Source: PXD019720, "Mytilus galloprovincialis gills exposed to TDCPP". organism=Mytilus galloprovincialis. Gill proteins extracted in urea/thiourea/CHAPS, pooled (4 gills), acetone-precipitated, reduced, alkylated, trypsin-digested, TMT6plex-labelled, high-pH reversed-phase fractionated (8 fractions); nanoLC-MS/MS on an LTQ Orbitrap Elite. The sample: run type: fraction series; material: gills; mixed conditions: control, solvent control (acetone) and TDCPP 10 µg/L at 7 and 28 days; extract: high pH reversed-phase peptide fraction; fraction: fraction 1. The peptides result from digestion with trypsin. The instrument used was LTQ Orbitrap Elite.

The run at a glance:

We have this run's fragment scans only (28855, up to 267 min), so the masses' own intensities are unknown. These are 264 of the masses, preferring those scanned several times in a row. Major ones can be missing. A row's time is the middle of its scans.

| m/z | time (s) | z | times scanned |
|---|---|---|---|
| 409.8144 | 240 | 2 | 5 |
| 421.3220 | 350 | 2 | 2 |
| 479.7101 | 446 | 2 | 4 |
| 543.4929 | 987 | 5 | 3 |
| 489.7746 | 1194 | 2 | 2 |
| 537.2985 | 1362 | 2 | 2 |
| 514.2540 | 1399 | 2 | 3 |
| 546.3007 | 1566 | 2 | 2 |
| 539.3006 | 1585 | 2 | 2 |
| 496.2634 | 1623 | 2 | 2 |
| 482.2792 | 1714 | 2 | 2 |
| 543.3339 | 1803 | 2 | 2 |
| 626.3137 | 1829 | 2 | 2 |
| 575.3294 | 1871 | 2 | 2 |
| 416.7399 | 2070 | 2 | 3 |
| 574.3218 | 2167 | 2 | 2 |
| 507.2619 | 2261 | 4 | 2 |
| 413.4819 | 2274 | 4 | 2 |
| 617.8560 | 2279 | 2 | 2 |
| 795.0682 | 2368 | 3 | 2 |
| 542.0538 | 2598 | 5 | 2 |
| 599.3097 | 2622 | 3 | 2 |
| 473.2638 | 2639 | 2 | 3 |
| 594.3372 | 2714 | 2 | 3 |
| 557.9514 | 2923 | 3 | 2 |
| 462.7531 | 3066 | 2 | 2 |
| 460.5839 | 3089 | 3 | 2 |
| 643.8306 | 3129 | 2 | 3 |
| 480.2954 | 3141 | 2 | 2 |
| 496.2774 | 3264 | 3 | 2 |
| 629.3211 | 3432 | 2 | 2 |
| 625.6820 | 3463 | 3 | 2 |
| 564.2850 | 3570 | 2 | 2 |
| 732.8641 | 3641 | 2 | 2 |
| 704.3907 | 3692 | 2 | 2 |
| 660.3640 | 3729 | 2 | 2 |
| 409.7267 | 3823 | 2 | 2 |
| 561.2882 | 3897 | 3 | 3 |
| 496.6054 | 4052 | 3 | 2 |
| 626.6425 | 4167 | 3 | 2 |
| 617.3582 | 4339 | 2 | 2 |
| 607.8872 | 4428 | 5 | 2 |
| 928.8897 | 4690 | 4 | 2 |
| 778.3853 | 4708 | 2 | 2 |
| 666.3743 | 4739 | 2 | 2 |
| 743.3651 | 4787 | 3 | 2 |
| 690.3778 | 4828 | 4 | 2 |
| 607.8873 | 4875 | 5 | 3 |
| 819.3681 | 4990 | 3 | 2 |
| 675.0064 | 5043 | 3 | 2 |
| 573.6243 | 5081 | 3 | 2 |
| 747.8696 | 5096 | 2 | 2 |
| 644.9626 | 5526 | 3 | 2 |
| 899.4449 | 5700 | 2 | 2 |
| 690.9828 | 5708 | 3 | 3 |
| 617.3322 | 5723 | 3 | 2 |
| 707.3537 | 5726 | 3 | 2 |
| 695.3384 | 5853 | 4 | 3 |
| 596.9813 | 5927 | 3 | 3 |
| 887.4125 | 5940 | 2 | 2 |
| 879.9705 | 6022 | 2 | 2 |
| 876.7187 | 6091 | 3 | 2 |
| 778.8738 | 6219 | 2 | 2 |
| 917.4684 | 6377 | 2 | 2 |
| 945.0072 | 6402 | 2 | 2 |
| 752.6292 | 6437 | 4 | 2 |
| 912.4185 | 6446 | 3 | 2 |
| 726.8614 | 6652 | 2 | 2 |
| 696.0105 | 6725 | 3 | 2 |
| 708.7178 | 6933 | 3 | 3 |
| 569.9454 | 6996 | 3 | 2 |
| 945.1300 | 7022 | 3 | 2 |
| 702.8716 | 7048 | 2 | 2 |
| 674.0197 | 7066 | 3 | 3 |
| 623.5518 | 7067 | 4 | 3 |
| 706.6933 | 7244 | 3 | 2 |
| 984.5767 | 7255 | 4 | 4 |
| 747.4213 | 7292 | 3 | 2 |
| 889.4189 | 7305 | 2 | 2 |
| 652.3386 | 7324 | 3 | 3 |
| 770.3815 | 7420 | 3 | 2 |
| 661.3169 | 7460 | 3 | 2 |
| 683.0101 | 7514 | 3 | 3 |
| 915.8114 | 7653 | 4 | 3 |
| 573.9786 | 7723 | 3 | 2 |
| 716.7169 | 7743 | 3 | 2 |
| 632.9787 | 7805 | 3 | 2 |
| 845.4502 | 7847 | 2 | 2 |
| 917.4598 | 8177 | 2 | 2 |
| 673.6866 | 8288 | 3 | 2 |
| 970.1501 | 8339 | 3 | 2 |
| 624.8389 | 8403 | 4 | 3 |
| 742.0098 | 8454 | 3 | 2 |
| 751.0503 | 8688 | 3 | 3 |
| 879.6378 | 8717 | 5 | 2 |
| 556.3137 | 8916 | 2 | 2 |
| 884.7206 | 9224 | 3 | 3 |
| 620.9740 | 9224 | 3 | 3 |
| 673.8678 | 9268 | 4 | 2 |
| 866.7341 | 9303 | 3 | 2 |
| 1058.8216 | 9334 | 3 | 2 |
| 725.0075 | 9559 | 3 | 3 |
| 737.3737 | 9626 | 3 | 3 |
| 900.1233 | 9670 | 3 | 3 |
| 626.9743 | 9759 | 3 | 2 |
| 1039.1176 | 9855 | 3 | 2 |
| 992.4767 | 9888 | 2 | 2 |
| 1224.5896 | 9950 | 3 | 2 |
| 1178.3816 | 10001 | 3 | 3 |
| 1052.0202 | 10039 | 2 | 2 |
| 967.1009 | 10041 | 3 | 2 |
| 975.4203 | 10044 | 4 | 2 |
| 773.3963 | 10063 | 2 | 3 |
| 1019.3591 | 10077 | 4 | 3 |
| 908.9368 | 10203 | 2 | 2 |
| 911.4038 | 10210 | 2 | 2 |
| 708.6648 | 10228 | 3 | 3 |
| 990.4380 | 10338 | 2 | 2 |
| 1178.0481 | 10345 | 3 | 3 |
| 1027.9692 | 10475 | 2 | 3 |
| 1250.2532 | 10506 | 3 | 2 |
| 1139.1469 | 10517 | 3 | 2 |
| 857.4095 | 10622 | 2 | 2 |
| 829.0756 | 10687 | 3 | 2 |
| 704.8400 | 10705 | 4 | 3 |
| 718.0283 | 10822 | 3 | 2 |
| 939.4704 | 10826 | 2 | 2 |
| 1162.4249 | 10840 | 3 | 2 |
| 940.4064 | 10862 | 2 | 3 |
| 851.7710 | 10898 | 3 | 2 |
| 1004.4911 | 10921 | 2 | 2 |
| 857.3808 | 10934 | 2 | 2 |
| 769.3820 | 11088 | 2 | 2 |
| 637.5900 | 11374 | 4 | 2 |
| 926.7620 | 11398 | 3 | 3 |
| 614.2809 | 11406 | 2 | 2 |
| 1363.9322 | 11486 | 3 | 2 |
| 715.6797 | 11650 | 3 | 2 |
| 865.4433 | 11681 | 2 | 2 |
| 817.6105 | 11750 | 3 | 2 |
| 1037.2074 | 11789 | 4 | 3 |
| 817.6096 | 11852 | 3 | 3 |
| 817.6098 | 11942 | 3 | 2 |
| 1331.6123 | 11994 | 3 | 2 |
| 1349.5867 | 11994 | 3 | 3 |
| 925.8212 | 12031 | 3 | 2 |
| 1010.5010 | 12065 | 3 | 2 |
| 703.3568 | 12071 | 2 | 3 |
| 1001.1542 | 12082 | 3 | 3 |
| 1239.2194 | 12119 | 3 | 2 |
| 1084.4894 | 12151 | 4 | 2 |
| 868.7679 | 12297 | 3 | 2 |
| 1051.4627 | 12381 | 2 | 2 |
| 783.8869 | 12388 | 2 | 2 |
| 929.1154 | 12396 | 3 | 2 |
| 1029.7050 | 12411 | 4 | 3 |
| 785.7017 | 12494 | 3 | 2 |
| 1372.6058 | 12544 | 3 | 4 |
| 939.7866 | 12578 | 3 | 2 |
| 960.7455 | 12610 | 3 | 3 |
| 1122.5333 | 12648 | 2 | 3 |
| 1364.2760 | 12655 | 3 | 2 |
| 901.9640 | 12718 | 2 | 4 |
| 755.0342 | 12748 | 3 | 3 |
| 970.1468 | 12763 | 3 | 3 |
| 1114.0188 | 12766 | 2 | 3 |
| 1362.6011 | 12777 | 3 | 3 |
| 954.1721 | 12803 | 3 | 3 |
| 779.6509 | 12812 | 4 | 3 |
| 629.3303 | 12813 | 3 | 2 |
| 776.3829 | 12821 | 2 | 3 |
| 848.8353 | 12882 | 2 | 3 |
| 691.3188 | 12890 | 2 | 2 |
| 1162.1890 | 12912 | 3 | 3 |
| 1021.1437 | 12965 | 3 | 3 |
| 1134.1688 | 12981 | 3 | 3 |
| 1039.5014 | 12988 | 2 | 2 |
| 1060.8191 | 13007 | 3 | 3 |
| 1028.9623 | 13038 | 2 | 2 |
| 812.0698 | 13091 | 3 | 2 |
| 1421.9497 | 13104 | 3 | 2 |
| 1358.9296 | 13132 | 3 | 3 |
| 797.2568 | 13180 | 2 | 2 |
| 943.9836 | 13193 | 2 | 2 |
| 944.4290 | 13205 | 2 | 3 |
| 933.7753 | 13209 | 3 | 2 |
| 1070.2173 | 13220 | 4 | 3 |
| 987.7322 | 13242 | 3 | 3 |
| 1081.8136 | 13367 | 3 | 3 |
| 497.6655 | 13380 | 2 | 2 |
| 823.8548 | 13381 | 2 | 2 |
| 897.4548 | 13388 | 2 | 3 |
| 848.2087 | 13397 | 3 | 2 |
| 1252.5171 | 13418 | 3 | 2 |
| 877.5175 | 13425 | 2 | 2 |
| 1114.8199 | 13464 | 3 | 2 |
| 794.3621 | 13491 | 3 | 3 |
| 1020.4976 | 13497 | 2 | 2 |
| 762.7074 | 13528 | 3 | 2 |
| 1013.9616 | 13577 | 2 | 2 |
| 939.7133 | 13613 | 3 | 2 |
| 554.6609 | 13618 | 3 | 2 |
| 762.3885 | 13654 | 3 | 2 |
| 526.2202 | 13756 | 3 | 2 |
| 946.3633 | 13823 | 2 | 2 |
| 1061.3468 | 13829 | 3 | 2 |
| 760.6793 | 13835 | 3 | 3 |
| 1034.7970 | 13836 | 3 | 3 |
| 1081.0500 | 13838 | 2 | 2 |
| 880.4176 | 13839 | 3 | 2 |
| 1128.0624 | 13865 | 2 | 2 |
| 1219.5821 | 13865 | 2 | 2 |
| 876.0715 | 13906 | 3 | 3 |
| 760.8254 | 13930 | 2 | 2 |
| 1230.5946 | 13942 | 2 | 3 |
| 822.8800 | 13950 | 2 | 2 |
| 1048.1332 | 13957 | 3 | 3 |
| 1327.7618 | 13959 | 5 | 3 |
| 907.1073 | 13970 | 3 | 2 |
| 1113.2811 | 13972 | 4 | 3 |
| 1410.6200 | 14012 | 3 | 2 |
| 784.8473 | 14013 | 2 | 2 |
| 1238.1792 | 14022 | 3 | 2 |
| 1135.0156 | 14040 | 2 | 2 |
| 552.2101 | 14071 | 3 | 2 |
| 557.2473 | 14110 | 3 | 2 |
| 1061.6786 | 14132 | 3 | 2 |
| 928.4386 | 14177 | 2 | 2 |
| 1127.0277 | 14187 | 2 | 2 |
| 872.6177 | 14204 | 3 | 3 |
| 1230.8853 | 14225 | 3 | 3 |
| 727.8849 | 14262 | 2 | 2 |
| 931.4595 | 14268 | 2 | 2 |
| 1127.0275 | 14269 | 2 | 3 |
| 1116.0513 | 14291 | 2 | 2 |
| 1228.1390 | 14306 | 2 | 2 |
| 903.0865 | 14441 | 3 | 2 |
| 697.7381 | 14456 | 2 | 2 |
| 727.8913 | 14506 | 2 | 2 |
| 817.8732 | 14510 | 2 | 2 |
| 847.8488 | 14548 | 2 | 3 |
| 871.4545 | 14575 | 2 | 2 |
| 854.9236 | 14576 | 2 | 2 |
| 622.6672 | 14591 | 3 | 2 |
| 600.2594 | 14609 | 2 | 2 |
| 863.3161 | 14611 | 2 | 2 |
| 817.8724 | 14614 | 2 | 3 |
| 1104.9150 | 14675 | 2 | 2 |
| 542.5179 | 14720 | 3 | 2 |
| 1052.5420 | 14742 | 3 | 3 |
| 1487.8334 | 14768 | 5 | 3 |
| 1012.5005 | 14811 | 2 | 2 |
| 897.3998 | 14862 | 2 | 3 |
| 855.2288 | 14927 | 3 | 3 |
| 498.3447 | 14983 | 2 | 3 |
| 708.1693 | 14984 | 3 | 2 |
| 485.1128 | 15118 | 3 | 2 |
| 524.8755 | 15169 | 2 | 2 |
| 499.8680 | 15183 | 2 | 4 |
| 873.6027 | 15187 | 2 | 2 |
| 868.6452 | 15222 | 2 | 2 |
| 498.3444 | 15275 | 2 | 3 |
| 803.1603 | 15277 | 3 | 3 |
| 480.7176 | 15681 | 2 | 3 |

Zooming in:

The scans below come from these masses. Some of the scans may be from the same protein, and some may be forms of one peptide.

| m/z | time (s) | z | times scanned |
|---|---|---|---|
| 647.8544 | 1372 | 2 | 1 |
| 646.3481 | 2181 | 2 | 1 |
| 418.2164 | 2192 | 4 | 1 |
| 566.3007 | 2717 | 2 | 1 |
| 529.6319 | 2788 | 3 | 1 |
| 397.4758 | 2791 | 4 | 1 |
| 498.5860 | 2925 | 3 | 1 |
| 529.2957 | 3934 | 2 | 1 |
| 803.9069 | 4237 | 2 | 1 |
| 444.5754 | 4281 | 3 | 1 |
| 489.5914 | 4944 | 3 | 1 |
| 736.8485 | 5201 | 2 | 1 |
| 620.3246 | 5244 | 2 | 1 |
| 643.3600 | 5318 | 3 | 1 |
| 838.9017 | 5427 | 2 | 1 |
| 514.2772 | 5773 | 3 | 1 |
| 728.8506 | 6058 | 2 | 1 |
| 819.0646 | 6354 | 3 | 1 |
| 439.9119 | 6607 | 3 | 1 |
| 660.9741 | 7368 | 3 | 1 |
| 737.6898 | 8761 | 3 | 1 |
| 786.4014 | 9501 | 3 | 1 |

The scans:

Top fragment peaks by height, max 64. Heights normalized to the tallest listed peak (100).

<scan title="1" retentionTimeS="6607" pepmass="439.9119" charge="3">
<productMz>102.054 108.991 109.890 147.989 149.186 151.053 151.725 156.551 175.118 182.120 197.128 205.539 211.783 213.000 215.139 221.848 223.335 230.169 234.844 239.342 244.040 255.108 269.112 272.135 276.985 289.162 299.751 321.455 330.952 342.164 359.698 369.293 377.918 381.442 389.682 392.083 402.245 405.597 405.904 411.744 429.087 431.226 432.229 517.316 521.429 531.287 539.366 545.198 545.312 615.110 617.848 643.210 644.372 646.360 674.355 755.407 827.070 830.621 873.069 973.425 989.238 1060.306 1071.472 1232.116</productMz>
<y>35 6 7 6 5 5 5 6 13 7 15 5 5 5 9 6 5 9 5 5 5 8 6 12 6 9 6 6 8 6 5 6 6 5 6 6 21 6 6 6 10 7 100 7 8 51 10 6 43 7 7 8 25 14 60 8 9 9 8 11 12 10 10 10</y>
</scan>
Fragment assignments: 175.118 y1 | 289.162 y2 | 402.245 y3 | 531.287 y4 | 644.372 y5 | 432.229 b2 | 545.312 b3 | 674.355 b4 | 272.135 y2-NH3 | 755.407 y6-H2O | 517.316 a3 | 646.360 a4 | 102.054 immonium E | 230.169 whole tag
Sequences that fit:
1. [+229.1629]-SDLELEINR (secure)
From: Rootletin (MGAL_10B030738, A0A8B6DTX0)

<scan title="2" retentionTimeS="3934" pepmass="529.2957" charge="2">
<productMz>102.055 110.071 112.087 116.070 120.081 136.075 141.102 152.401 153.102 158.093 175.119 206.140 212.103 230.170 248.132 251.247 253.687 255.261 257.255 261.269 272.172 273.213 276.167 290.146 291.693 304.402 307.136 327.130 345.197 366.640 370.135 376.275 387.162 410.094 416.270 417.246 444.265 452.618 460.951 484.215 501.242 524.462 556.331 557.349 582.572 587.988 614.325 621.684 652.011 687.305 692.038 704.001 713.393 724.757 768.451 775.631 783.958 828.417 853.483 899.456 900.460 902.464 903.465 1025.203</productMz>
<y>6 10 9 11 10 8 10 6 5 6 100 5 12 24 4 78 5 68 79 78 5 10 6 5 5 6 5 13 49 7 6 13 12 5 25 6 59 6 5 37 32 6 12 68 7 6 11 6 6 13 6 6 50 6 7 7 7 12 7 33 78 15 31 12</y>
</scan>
Fragment assignments: 175.119 y1 | 290.146 y2 | 501.242 y4 | 614.325 y5 | 713.393 y6 | 345.197 b1 | 444.265 b2 | 557.349 b3 | 768.451 b5 | 158.093 y1-NH3 | 387.162 y3-NH3 | 484.215 y4-NH3 | 416.270 a2 | 327.130 int. PND | 112.087 immonium R-NH3 | 230.170 whole tag
Sequences that fit:
1. [+229.1629]-DVLPNDR (uncertain)
From: Tripeptidyl-peptidase 2 (MGAL_10B047648, A0A8B6H8W7), if the peptide is right

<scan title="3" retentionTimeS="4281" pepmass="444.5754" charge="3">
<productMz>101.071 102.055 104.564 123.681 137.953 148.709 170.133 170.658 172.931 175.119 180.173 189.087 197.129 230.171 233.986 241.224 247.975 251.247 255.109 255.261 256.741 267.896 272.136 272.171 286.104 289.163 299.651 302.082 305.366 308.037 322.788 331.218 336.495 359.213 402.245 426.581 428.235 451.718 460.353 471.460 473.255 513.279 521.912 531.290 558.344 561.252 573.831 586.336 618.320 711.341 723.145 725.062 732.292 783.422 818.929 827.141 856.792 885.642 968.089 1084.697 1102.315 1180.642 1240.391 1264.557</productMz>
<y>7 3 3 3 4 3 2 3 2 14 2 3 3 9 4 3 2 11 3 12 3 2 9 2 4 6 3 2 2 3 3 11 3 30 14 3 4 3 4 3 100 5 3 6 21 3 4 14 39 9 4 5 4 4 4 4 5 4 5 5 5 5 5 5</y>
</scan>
Fragment assignments: 175.119 y1 | 289.163 y2 | 402.245 y3 | 531.290 y4 | 618.320 y5 | 359.213 b1 | 473.255 b2 | 586.336 b3 | 272.136 y2-NH3 | 513.279 y4-H2O | 783.422 b5-H2O | 331.218 a1 | 558.344 a3 | 101.071 immonium Q | 102.055 immonium E | 230.171 whole tag
Sequences that fit:
1. [+229.1629]-ENLQSEINR (secure)
From: Rootletin (MGAL_10B030738, A0A8B6DTX0)

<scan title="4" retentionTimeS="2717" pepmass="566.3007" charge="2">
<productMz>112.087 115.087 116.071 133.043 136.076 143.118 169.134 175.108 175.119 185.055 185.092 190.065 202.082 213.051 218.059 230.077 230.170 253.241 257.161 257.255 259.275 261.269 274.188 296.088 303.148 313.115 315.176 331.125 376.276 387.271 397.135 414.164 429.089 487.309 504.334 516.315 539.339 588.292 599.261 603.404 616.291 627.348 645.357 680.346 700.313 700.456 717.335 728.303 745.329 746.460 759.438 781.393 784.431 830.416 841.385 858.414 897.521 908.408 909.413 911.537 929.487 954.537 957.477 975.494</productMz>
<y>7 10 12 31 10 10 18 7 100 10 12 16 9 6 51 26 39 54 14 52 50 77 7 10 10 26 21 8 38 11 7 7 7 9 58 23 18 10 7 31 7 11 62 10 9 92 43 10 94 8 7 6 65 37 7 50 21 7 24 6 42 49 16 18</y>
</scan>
Fragment assignments: 175.119 y1 | 274.188 y2 | 387.271 y3 | 516.315 y4 | 645.357 y5 | 218.059 b2 | 616.291 b5 | 745.329 b6 | 858.414 b7 | 957.477 b8 | 257.161 y2-NH3 | 627.348 y5-H2O | 784.431 y6-NH3 | 897.521 y7-NH3 | 954.537 y8-NH3 | 599.261 b5-NH3 | 728.303 b6-NH3 | 841.385 b7-NH3 | 133.043 a1 | 190.065 a2 | 303.148 a3 | 588.292 a5 | 717.335 a6 | 830.416 a7 | 929.487 a8 | 112.087 immonium R-NH3
Sequences that fit:
1. C[+57.0215]GIREELVR (secure)
From: Rootletin (MGAL_10B030738, A0A8B6DTX0)

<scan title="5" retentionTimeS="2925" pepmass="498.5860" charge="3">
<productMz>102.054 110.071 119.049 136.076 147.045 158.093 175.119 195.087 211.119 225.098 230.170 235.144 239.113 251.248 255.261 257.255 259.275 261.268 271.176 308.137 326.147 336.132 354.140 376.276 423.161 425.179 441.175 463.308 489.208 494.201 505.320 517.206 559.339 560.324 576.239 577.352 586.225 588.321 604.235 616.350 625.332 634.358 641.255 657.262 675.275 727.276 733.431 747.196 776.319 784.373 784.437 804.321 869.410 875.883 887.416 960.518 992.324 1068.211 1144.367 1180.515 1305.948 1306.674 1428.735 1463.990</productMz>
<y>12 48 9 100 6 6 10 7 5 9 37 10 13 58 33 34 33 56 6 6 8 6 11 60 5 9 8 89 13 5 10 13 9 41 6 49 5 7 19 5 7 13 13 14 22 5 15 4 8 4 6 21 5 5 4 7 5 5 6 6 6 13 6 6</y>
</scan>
Fragment assignments: 376.276 y1 | 463.308 y2 | 577.352 y3 | 517.206 b4 | 604.235 b5 | 675.275 b6 | 804.321 b7 | 559.339 y3-H2O | 560.324 y3-NH3 | 960.518 y7-NH3 | 586.225 b5-H2O | 657.262 b6-H2O | 489.208 a4 | 576.239 a5 | 776.319 a7 | 211.119 int. TH-CO | 225.098 int. HS | 239.113 int. TH | 308.137 int. THS-H2O | 326.147 int. THS | 336.132 int. DTH-H2O | 354.140 int. DTH | 425.179 int. HSAE | 441.175 int. DTHS | 102.054 immonium E | 110.071 immonium H | 136.076 immonium Y | 230.170 whole tag
Sequences that fit:
1. YDTHSAELNSK[+229.1629] (secure)
From: Rootletin (MGAL_10B030738, A0A8B6DTX0)

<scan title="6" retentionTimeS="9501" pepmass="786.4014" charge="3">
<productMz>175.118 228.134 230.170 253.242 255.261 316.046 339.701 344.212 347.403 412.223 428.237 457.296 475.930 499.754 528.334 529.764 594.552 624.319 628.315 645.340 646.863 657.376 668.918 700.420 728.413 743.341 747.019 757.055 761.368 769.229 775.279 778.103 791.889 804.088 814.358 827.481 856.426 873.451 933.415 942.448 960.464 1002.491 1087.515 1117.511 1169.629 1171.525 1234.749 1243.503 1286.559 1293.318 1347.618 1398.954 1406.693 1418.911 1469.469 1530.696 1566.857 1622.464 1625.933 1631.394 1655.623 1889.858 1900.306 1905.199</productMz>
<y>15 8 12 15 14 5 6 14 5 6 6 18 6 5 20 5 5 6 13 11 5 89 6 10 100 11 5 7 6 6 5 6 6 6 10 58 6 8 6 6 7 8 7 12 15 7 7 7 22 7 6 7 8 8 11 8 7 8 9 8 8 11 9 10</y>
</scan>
Fragment assignments: 175.118 y1 | 645.340 y6 | 873.451 y8 | 1002.491 y9 | 1117.511 y10 | 1530.696 y14 | 344.212 b1 | 457.296 b2 | 528.334 b3 | 657.376 b4 | 728.413 b5 | 827.481 b6 | 1169.629 b9 | 428.237 y4-NH3 | 628.315 y6-NH3 | 743.341 y7-NH3 | 856.426 y8-NH3 | 1171.525 y11-NH3 | 1286.559 y12-NH3 | 700.420 a5 | 228.134 int. IN | 230.170 whole tag
Sequences that fit:
1. [+229.1629]-NIAEAVINDADELDAEGGRR (secure)
From: Rootletin (MGAL_10B030738, A0A8B6DTX0)

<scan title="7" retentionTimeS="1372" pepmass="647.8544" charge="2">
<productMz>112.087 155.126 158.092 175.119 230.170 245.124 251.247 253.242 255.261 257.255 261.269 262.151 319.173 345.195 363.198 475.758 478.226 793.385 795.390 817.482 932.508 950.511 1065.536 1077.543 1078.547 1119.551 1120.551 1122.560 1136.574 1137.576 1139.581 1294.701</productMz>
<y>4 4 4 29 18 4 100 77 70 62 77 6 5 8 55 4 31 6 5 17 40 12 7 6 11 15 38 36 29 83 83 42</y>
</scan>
Fragment assignments: 175.119 y1 | 262.151 y2 | 363.198 y3 | 478.226 y4 | 950.511 y6 | 475.758 y6^2 | 345.195 b1 | 817.482 b3 | 932.508 b4 | 158.092 y1-NH3 | 245.124 y2-NH3 | 1294.701 precursor | 112.087 immonium R-NH3 | 230.170 whole tag
Sequences that fit:
1. [+229.1629]-DK[+229.1629]DDTSR (secure)
From: Rootletin (MGAL_10B030738, A0A8B6DTX0)

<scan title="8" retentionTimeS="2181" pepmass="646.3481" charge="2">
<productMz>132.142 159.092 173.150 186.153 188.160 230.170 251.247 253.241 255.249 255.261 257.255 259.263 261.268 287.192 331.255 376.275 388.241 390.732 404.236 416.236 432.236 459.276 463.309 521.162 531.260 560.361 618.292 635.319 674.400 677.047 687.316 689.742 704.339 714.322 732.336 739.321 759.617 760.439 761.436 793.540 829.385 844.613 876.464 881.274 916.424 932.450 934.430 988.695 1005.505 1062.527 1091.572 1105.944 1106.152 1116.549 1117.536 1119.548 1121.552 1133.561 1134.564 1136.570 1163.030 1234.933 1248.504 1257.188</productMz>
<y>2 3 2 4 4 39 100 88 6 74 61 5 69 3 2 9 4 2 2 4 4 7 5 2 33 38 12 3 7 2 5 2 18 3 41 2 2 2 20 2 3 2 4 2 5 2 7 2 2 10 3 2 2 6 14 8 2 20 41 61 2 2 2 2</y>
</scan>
Fragment assignments: 376.275 y1 | 463.309 y2 | 560.361 y3 | 674.400 y4 | 761.436 y5 | 876.464 y6 | 1005.505 y7 | 287.192 b1 | 416.236 b2 | 531.260 b3 | 618.292 b4 | 732.336 b5 | 829.385 b6 | 916.424 b7 | 714.322 b5-H2O | 388.241 a2 | 704.339 a5 | 230.170 whole tag
Sequences that fit:
1. [+229.1629]-GEDSNPSK[+229.1629] (secure)
From: Rootletin (MGAL_10B030738, A0A8B6DTX0)

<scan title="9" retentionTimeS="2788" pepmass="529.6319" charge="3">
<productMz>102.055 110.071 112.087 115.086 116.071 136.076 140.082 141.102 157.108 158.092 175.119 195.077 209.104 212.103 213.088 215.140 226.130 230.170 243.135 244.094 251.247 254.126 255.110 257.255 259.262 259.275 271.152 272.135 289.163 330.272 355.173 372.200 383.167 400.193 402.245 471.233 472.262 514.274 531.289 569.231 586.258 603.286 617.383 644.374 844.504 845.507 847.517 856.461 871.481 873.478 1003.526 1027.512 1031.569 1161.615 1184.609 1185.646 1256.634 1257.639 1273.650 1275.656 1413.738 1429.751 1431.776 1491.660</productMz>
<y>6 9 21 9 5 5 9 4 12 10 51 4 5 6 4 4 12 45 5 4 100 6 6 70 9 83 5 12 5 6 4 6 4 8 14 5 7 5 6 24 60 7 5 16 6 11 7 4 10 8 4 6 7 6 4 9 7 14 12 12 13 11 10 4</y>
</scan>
Fragment assignments: 175.119 y1 | 289.163 y2 | 402.245 y3 | 531.289 y4 | 644.374 y5 | 271.152 b2 | 400.193 b3 | 471.233 b4 | 586.258 b5 | 472.262 b6^2 | 1185.646 b8 | 157.108 y1-H2O | 158.092 y1-NH3 | 272.135 y2-NH3 | 254.126 b2-NH3 | 383.167 b3-NH3 | 569.231 b5-NH3 | 372.200 a3 | 102.055 immonium E | 112.087 immonium R-NH3 | 230.170 whole tag
Sequences that fit:
1. RNEADK[+229.1629]IELNR (secure)
From: Rootletin (MGAL_10B030738, A0A8B6DTX0)

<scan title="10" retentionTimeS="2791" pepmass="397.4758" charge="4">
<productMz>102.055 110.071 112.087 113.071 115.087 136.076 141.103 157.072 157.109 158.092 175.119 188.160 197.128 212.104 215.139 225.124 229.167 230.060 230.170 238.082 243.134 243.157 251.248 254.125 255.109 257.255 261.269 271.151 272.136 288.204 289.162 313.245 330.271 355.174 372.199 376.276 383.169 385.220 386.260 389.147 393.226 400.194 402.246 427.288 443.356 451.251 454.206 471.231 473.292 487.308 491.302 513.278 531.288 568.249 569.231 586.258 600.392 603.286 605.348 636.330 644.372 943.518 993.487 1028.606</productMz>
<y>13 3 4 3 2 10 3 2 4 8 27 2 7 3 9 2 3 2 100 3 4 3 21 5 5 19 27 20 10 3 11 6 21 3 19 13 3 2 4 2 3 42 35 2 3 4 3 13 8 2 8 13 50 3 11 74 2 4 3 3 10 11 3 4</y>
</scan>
Same neutral mass as scan 9, in a different charge state and at about the same time. The peaks in common include that scan's b3, b4, b5, y1, y2, y3, y4 and y5.
Fragment assignments: 175.119 y1 | 289.162 y2 | 402.246 y3 | 531.288 y4 | 644.372 y5 | 271.151 b2 | 400.194 b3 | 471.231 b4 | 586.258 b5 | 943.518 b6 | 157.109 y1-H2O | 158.092 y1-NH3 | 272.136 y2-NH3 | 385.220 y3-NH3 | 513.278 y4-H2O | 254.125 b2-NH3 | 383.169 b3-NH3 | 454.206 b4-NH3 | 568.249 b5-H2O | 569.231 b5-NH3 | 243.157 a2 | 372.199 a3 | 215.139 int. IE-CO | 225.124 int. IE-H2O | 243.134 int. IE | 473.292 int. DK[+229.1629] | 600.392 int. K[+229.1629]IE | 102.055 immonium E | 112.087 immonium R-NH3 | 230.170 whole tag
Sequences that fit:
1. RNEADK[+229.1629]IELNR (secure)
From: Rootletin (MGAL_10B030738, A0A8B6DTX0)

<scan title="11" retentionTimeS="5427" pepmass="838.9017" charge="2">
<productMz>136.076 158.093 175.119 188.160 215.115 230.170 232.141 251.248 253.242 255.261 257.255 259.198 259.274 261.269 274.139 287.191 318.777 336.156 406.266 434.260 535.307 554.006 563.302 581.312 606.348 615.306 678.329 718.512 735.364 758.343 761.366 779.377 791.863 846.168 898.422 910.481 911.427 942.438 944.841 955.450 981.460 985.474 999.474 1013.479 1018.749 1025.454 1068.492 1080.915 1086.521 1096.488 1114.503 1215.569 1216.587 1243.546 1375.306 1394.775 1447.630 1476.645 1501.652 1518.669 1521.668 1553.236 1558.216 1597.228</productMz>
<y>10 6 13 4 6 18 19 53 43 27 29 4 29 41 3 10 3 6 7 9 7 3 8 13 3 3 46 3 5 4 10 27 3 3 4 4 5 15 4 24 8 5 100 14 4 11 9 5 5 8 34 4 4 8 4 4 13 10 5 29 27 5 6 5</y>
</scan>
Fragment assignments: 175.119 y1 | 232.141 y2 | 735.364 y7 | 898.422 y8 | 999.474 y9 | 1114.503 y10 | 1243.546 y11 | 287.191 b1 | 434.260 b2 | 563.302 b3 | 678.329 b4 | 779.377 b5 | 942.438 b6 | 1013.479 b7 | 1215.569 b9 | 158.093 y1-NH3 | 215.115 y2-NH3 | 981.460 y9-H2O | 1096.488 y10-H2O | 761.366 b5-H2O | 259.198 a1 | 406.266 a2 | 535.307 a3 | 274.139 int. ATT | 336.156 int. TYA | 136.076 immonium Y | 230.170 whole tag
Sequences that fit:
1. [+229.1629]-GFEN[+0.9840]TYATTTEGR (secure)
From: Rootletin (MGAL_10B030738, A0A8B6DTX0)

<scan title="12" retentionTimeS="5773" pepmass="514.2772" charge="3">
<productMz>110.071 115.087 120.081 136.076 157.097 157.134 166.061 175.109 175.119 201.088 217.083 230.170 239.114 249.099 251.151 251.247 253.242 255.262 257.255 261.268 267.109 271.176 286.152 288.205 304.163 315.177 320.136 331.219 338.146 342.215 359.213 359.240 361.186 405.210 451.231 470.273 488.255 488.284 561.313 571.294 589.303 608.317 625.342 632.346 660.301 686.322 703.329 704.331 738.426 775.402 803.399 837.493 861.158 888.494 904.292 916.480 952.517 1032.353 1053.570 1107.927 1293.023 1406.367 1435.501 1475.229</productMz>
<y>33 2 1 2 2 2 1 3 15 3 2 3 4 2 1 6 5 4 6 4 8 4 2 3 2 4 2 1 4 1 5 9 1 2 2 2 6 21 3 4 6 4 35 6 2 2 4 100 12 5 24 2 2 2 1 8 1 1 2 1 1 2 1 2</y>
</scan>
Fragment assignments: 175.119 y1 | 288.205 y2 | 359.240 y3 | 488.284 y4 | 625.342 y5 | 738.426 y6 | 837.493 y7 | 952.517 y8 | 1053.570 y9 | 359.213 b1 | 488.255 b2 | 589.303 b3 | 704.331 b4 | 803.399 b5 | 916.480 b6 | 271.176 y2-NH3 | 342.215 y3-NH3 | 470.273 y4-H2O | 608.317 y5-NH3 | 571.294 b3-H2O | 686.322 b4-H2O | 331.219 a1 | 561.313 a3 | 775.402 a5 | 201.088 int. EA | 217.083 int. TD | 239.114 int. HE-CO | 249.099 int. HE-H2O | 251.151 int. IH | 267.109 int. HE | 320.136 int. HEA-H2O | 338.146 int. HEA | 451.231 int. IHEA | 110.071 immonium H | 230.170 whole tag
Sequences that fit:
1. [+229.1629]-EETDVIHEALR (secure)
From: Rootletin (MGAL_10B030738, A0A8B6DTX0)

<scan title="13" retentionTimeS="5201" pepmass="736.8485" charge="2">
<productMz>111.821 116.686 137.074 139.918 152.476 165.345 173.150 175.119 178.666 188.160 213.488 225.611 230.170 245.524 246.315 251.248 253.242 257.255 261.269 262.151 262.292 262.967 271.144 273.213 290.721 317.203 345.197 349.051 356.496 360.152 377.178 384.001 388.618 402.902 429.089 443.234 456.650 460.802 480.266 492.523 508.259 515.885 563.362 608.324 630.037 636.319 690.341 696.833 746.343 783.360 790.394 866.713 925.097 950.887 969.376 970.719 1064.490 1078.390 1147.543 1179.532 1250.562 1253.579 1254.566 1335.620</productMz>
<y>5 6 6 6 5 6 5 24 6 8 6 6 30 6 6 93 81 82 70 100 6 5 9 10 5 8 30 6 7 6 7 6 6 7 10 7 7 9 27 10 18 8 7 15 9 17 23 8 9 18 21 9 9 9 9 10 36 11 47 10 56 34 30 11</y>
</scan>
Fragment assignments: 175.119 y1 | 262.151 y2 | 377.178 y3 | 690.341 y6 | 345.197 b1 | 508.259 b2 | 636.319 b3 | 783.360 b4 | 360.152 y3-NH3 | 790.394 b5-CH4SO | 1147.543 b8-CH4SO | 317.203 a1 | 480.266 a2 | 608.324 a3 | 230.170 whole tag
Sequences that fit:
1. [+229.1629]-DYQM[+15.9949]ALEDSR (secure)
From: Rootletin (MGAL_10B030738, A0A8B6DTX0)

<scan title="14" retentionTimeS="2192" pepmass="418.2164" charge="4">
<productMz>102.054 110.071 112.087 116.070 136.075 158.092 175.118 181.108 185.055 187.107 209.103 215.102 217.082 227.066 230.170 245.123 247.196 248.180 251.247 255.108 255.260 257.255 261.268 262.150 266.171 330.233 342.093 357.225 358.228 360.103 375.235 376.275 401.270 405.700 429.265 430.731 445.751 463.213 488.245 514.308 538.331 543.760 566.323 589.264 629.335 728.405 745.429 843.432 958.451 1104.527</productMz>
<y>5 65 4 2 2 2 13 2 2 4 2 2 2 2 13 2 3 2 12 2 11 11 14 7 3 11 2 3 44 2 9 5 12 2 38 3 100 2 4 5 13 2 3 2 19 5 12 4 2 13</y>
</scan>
Fragment assignments: 175.118 y1 | 262.150 y2 | 375.235 y3 | 266.171 y4^2 | 745.429 y6 | 430.731 y7^2 | 488.245 y8^2 | 1104.527 y9 | 358.228 b1 | 429.265 b2 | 566.323 b3 | 405.700 b5^2 | 463.213 b6^2 | 158.092 y1-NH3 | 245.123 y2-NH3 | 357.225 y3-H2O | 514.308 y4-NH3 | 629.335 y5-NH3 | 728.405 y6-NH3 | 843.432 y7-NH3 | 958.451 y8-NH3 | 543.760 y9-H2O^2 | 330.233 a1 | 401.270 a2 | 538.331 a3 | 181.108 int. AH-CO | 187.107 int. DV-CO | 209.103 int. AH | 215.102 int. DV | 342.093 int. EDD-H2O | 360.103 int. EDD | 102.054 immonium E | 110.071 immonium H | 112.087 immonium R-NH3 | 230.170 whole tag
Sequences that fit:
1. [+229.1629]-QAHEDDVDRLSR (secure)
From: Rootletin (MGAL_10B030738, A0A8B6DTX0)

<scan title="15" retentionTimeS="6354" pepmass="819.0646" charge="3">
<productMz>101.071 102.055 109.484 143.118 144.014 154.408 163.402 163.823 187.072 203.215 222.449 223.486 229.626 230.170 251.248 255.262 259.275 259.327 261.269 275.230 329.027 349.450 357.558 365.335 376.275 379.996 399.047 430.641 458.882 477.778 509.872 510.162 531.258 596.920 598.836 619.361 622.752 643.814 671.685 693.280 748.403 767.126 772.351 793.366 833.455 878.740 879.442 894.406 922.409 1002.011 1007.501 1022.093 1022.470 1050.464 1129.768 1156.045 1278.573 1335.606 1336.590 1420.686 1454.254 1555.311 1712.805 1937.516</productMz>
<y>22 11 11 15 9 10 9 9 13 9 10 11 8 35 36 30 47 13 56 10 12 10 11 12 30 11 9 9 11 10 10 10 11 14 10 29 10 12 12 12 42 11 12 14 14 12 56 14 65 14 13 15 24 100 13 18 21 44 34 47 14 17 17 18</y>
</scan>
Fragment assignments: 376.275 y1 | 619.361 y3 | 748.403 y4 | 879.442 y5 | 1007.501 y6 | 793.366 b6 | 922.409 b7 | 1050.464 b8 | 1278.573 b10 | 1335.606 b11 | 531.258 b4-NH3 | 1022.470 a8 | 101.071 immonium Q | 102.055 immonium E | 230.170 whole tag
Sequences that fit:
1. VRYEMNEQVEGLQMENEK[+229.1629] (secure)
From: Rootletin (MGAL_10B030738, A0A8B6DTX0)

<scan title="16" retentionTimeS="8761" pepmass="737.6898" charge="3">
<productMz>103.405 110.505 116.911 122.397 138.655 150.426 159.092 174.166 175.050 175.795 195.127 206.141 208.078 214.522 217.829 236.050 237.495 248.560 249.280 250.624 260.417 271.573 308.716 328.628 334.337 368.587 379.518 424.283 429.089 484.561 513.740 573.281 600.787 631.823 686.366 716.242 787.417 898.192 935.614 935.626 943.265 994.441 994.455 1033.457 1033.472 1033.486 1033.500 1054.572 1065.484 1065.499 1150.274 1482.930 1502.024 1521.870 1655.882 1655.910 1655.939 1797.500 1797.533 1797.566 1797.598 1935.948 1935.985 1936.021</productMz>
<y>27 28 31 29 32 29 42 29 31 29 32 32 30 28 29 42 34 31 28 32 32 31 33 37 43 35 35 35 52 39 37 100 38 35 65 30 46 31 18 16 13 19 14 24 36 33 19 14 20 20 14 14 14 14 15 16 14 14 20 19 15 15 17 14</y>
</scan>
Fragment assignments: 994.455 y8 | 1065.499 y9 | 573.281 b3 | 686.366 b4 | 787.417 b5 | 1033.486 b7
Sequences that fit:
1. [+229.1629]-NNN[+0.9840]LTMDLANANVEYER (outside chance)
2. [+229.1629]-NN[+0.9840]NLTMDLANANVEYER (outside chance)
3. [+229.1629]-N[+0.9840]NNLTMDLANANVEYER (outside chance)
From: Rootletin (MGAL_10B030738, A0A8B6DTX0), if the peptide is right

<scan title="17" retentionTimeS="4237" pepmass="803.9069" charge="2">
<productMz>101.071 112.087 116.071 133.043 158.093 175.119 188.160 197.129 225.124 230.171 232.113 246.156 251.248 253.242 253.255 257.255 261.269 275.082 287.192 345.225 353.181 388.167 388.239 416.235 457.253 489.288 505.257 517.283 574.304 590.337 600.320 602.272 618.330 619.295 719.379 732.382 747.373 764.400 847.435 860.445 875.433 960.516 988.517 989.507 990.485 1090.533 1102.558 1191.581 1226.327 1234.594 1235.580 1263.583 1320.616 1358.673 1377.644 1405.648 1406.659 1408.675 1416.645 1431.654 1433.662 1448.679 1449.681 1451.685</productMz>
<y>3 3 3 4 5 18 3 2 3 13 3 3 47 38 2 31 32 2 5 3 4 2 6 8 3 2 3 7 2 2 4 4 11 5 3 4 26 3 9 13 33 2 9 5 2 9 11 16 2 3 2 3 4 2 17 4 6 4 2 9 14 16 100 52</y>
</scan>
Fragment assignments: 175.119 y1 | 246.156 y2 | 345.225 y3 | 505.257 y4 | 619.295 y5 | 732.382 y6 | 860.445 y7 | 1090.533 y9 | 1191.581 y10 | 1320.616 y11 | 287.192 b1 | 416.235 b2 | 517.283 b3 | 618.330 b4 | 747.373 b5 | 875.433 b6 | 988.517 b7 | 1102.558 b8 | 158.093 y1-NH3 | 602.272 y5-NH3 | 600.320 b4-H2O | 388.239 a2 | 489.288 a3 | 590.337 a4 | 719.379 a5 | 847.435 a6 | 960.516 a7 | 388.167 int. LNC[+57.0215] | 101.071 immonium Q | 112.087 immonium R-NH3 | 133.043 immonium C(cam) | 230.171 whole tag
Sequences that fit:
1. [+229.1629]-GETTEQLNC[+57.0215]VAR (secure)
From: Rootletin (MGAL_10B030738, A0A8B6DTX0)

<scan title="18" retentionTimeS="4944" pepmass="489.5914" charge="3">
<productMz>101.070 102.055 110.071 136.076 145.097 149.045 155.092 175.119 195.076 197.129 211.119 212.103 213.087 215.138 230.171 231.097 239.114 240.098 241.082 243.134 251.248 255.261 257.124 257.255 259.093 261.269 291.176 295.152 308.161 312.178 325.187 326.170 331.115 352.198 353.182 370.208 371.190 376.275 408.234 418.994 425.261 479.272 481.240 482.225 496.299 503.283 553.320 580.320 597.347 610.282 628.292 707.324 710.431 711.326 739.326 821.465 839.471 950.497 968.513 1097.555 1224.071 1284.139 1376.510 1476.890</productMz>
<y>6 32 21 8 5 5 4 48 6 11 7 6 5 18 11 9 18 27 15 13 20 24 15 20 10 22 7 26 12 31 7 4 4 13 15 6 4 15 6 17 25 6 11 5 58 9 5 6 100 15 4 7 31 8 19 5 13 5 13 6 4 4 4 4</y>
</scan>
Fragment assignments: 175.119 y1 | 312.178 y2 | 425.261 y3 | 496.299 y4 | 597.347 y5 | 710.431 y6 | 839.471 y7 | 968.513 y8 | 1097.555 y9 | 257.124 b2 | 370.208 b3 | 628.292 b5 | 295.152 y2-NH3 | 408.234 y3-NH3 | 479.272 y4-NH3 | 580.320 y5-NH3 | 821.465 y7-H2O | 950.497 y8-H2O | 239.114 b2-H2O | 240.098 b2-NH3 | 352.198 b3-H2O | 353.182 b3-NH3 | 481.240 b4-H2O | 482.225 b4-NH3 | 610.282 b5-H2O | 739.326 b6-H2O | 101.070 a1 | 197.129 int. IT-H2O | 215.138 int. IT | 231.097 int. EE-CO | 241.082 int. EE-H2O | 243.134 int. LE | 259.093 int. EE | 371.190 int. QLE | 102.055 immonium E | 110.071 immonium H
Sequences that fit:
1. QQLEEEITAIHR (secure)
From: Rootletin (MGAL_10B030738, A0A8B6DTX0)

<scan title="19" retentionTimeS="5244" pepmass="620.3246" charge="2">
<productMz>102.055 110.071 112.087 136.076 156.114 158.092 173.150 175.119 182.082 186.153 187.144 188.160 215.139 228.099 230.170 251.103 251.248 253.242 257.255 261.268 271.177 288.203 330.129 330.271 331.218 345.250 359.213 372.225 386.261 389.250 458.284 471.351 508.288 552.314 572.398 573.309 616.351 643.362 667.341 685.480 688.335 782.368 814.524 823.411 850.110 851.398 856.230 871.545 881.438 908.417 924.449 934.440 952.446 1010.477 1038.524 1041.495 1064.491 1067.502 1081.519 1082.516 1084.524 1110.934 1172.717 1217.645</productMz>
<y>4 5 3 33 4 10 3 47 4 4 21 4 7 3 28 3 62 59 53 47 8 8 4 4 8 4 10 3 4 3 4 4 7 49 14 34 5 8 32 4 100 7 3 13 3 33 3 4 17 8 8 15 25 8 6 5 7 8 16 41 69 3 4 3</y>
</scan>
Fragment assignments: 175.119 y1 | 288.203 y2 | 389.250 y3 | 552.314 y4 | 667.341 y5 | 782.368 y6 | 881.438 y7 | 359.213 b1 | 458.284 b2 | 573.309 b3 | 688.335 b4 | 851.398 b5 | 952.446 b6 | 158.092 y1-NH3 | 271.177 y2-NH3 | 372.225 y3-NH3 | 934.440 b6-H2O | 331.218 a1 | 924.449 a6 | 187.144 int. TI-CO | 215.139 int. TI | 330.129 int. VDD | 102.055 immonium E | 112.087 immonium R-NH3 | 136.076 immonium Y | 230.170 whole tag
Sequences that fit:
1. [+229.1629]-EVDDYTIR (secure)
From: Rootletin (MGAL_10B030738, A0A8B6DTX0)

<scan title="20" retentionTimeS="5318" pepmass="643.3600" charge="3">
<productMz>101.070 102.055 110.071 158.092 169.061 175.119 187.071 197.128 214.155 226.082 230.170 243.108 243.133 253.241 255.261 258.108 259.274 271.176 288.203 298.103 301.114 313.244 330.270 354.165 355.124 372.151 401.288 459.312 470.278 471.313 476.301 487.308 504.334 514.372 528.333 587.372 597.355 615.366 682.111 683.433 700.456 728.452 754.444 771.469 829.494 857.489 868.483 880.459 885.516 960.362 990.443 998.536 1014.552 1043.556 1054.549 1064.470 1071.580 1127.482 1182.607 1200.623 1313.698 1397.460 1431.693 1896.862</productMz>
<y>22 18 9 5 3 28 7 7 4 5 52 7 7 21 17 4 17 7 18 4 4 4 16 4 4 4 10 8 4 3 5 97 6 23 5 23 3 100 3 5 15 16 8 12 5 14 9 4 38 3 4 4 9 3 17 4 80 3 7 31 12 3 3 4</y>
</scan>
Fragment assignments: 175.119 y1 | 288.203 y2 | 401.288 y3 | 514.372 y4 | 771.469 y6 | 885.516 y7 | 1014.552 y8 | 1071.580 y9 | 1200.623 y10 | 1313.698 y11 | 487.308 b2 | 615.366 b3 | 728.452 b4 | 857.489 b5 | 1043.556 b7 | 158.092 y1-NH3 | 271.176 y2-NH3 | 754.444 y6-NH3 | 868.483 y7-NH3 | 1054.549 y9-NH3 | 1182.607 y10-H2O | 470.278 b2-NH3 | 597.355 b3-H2O | 330.270 a1 | 459.312 a2 | 587.372 a3 | 700.456 a4 | 829.494 a5 | 169.061 int. EG-H2O | 187.071 int. EG | 243.108 int. NQ | 243.133 int. LE | 258.108 int. EQ | 301.114 int. GEN | 372.151 int. ENQ | 101.070 immonium Q | 102.055 immonium E | 230.170 whole tag
Sequences that fit:
1. K[+229.1629]EQLEGENQELIIR (favoured)
2. [+229.1629]-KEQLEGENQELIIR (outside chance)
From: Rootletin (MGAL_10B030738, A0A8B6DTX0)

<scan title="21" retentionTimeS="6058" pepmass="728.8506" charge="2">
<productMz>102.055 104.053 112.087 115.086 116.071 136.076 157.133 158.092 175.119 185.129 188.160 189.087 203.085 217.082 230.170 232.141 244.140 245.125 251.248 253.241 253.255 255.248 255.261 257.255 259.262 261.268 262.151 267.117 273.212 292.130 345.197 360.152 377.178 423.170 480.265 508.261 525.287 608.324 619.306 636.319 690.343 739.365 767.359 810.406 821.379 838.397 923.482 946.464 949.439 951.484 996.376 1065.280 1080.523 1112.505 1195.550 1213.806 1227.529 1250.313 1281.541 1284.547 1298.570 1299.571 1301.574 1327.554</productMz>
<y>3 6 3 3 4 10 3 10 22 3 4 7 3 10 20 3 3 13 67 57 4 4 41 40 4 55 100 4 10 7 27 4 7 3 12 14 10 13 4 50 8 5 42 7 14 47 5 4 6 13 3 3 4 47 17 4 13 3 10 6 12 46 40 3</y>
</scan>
Compared with scan 13, this peptide measures about 16.00 Da lighter. The peaks in common include scan 13's b1, b2, b3, y1, y2, y3 and y6. Shifted by that mass: scan 13's b4 to 767.359.
Fragment assignments: 175.119 y1 | 262.151 y2 | 377.178 y3 | 619.306 y5 | 690.343 y6 | 821.379 y7 | 949.439 y8 | 1112.505 y9 | 345.197 b1 | 508.261 b2 | 636.319 b3 | 767.359 b4 | 838.397 b5 | 951.484 b6 | 1080.523 b7 | 1195.550 b8 | 158.092 y1-NH3 | 244.140 y2-H2O | 245.125 y2-NH3 | 360.152 y3-NH3 | 480.265 a2 | 608.324 a3 | 739.365 a4 | 810.406 a5 | 923.482 a6 | 157.133 int. AL-CO | 185.129 int. AL | 203.085 int. MA | 292.130 int. YQ | 423.170 int. YQM | 102.055 immonium E | 104.053 immonium M | 112.087 immonium R-NH3 | 136.076 immonium Y | 230.170 whole tag
Sequences that fit:
1. [+229.1629]-DYQMALEDSR (secure)
From: Rootletin (MGAL_10B030738, A0A8B6DTX0)

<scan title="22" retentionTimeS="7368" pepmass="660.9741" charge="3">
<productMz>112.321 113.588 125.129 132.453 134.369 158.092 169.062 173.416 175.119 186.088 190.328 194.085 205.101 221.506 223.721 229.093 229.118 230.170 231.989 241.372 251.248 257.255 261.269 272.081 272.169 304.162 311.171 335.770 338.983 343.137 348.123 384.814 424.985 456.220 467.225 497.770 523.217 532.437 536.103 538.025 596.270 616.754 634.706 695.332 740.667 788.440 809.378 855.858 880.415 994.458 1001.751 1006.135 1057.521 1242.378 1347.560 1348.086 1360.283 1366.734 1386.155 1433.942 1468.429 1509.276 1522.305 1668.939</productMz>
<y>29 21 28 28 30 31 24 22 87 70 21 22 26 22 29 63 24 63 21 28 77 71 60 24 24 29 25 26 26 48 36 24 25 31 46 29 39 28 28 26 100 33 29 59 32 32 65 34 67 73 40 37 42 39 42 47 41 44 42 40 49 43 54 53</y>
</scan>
Fragment assignments: 175.119 y1 | 304.162 y2 | 467.225 y3 | 596.270 y4 | 695.332 y5 | 809.378 y6 | 880.415 y7 | 994.458 y8 | 229.093 b2 | 343.137 b3 | 456.220 b4 | 158.092 y1-NH3 | 348.123 int. TMD
Sequences that fit:
1. NNNLTMDLANANVEYER (secure)
From: Rootletin (MGAL_10B030738, A0A8B6DTX0)

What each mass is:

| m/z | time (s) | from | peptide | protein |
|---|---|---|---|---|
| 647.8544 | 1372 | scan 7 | [+229.1629]-DK[+229.1629]DDTSR | Rootletin (A0A8B6DTX0) |
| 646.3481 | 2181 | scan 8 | [+229.1629]-GEDSNPSK[+229.1629] | Rootletin (A0A8B6DTX0) |
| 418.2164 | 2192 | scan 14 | [+229.1629]-QAHEDDVDRLSR | Rootletin (A0A8B6DTX0) |
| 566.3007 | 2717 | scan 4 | C[+57.0215]GIREELVR | Rootletin (A0A8B6DTX0) |
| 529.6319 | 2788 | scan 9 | RNEADK[+229.1629]IELNR | Rootletin (A0A8B6DTX0) |
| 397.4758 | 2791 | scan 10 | RNEADK[+229.1629]IELNR | Rootletin (A0A8B6DTX0) |
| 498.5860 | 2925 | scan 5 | YDTHSAELNSK[+229.1629] | Rootletin (A0A8B6DTX0) |
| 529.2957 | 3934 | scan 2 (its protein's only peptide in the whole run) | [+229.1629]-DVLPNDR (uncertain) | Tripeptidyl-peptidase 2 (A0A8B6H8W7), if the peptide is right (rests on one peptide) |
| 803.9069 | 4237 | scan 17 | [+229.1629]-GETTEQLNC[+57.0215]VAR | Rootletin (A0A8B6DTX0) |
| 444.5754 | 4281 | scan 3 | [+229.1629]-ENLQSEINR | Rootletin (A0A8B6DTX0) |
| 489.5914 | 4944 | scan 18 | QQLEEEITAIHR | Rootletin (A0A8B6DTX0) |
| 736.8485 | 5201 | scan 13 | [+229.1629]-DYQM[+15.9949]ALEDSR | Rootletin (A0A8B6DTX0) |
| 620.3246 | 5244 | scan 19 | [+229.1629]-EVDDYTIR | Rootletin (A0A8B6DTX0) |
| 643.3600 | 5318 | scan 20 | K[+229.1629]EQLEGENQELIIR (site uncertain) | Rootletin (A0A8B6DTX0) |
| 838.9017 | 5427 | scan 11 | [+229.1629]-GFEN[+0.9840]TYATTTEGR | Rootletin (A0A8B6DTX0) |
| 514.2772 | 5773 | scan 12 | [+229.1629]-EETDVIHEALR | Rootletin (A0A8B6DTX0) |
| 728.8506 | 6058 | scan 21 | [+229.1629]-DYQMALEDSR | Rootletin (A0A8B6DTX0) |
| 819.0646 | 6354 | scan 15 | VRYEMNEQVEGLQMENEK[+229.1629] | Rootletin (A0A8B6DTX0) |
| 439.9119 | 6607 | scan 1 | [+229.1629]-SDLELEINR | Rootletin (A0A8B6DTX0) |
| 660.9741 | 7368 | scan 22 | NNNLTMDLANANVEYER | Rootletin (A0A8B6DTX0) |
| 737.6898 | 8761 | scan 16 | [+229.1629]-NNN[+0.9840]LTMDLANANVEYER (only a guess) | Rootletin (A0A8B6DTX0), if the peptide is right |
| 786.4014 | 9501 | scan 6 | [+229.1629]-NIAEAVINDADELDAEGGRR | Rootletin (A0A8B6DTX0) |

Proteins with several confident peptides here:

- Scans 1, 3, 4, 5, 6, 7, 8, 9, 10, 11, 12, 13, 14, 15, 17, 18, 19, 20, 21 and 22: 18 peptides of Rootletin (MGAL_10B030738, A0A8B6DTX0). These scans cover residues 56-71, 423-433, 488-518, 622-628, 650-667, 757-765, 820-828, 855-866, 869-880, 966-979, 981-989, 1028-1039, 1117-1133, 1267-1277, 1404-1413 and 1514-1526 of its 1630 residues. Scan 16 may belong here too.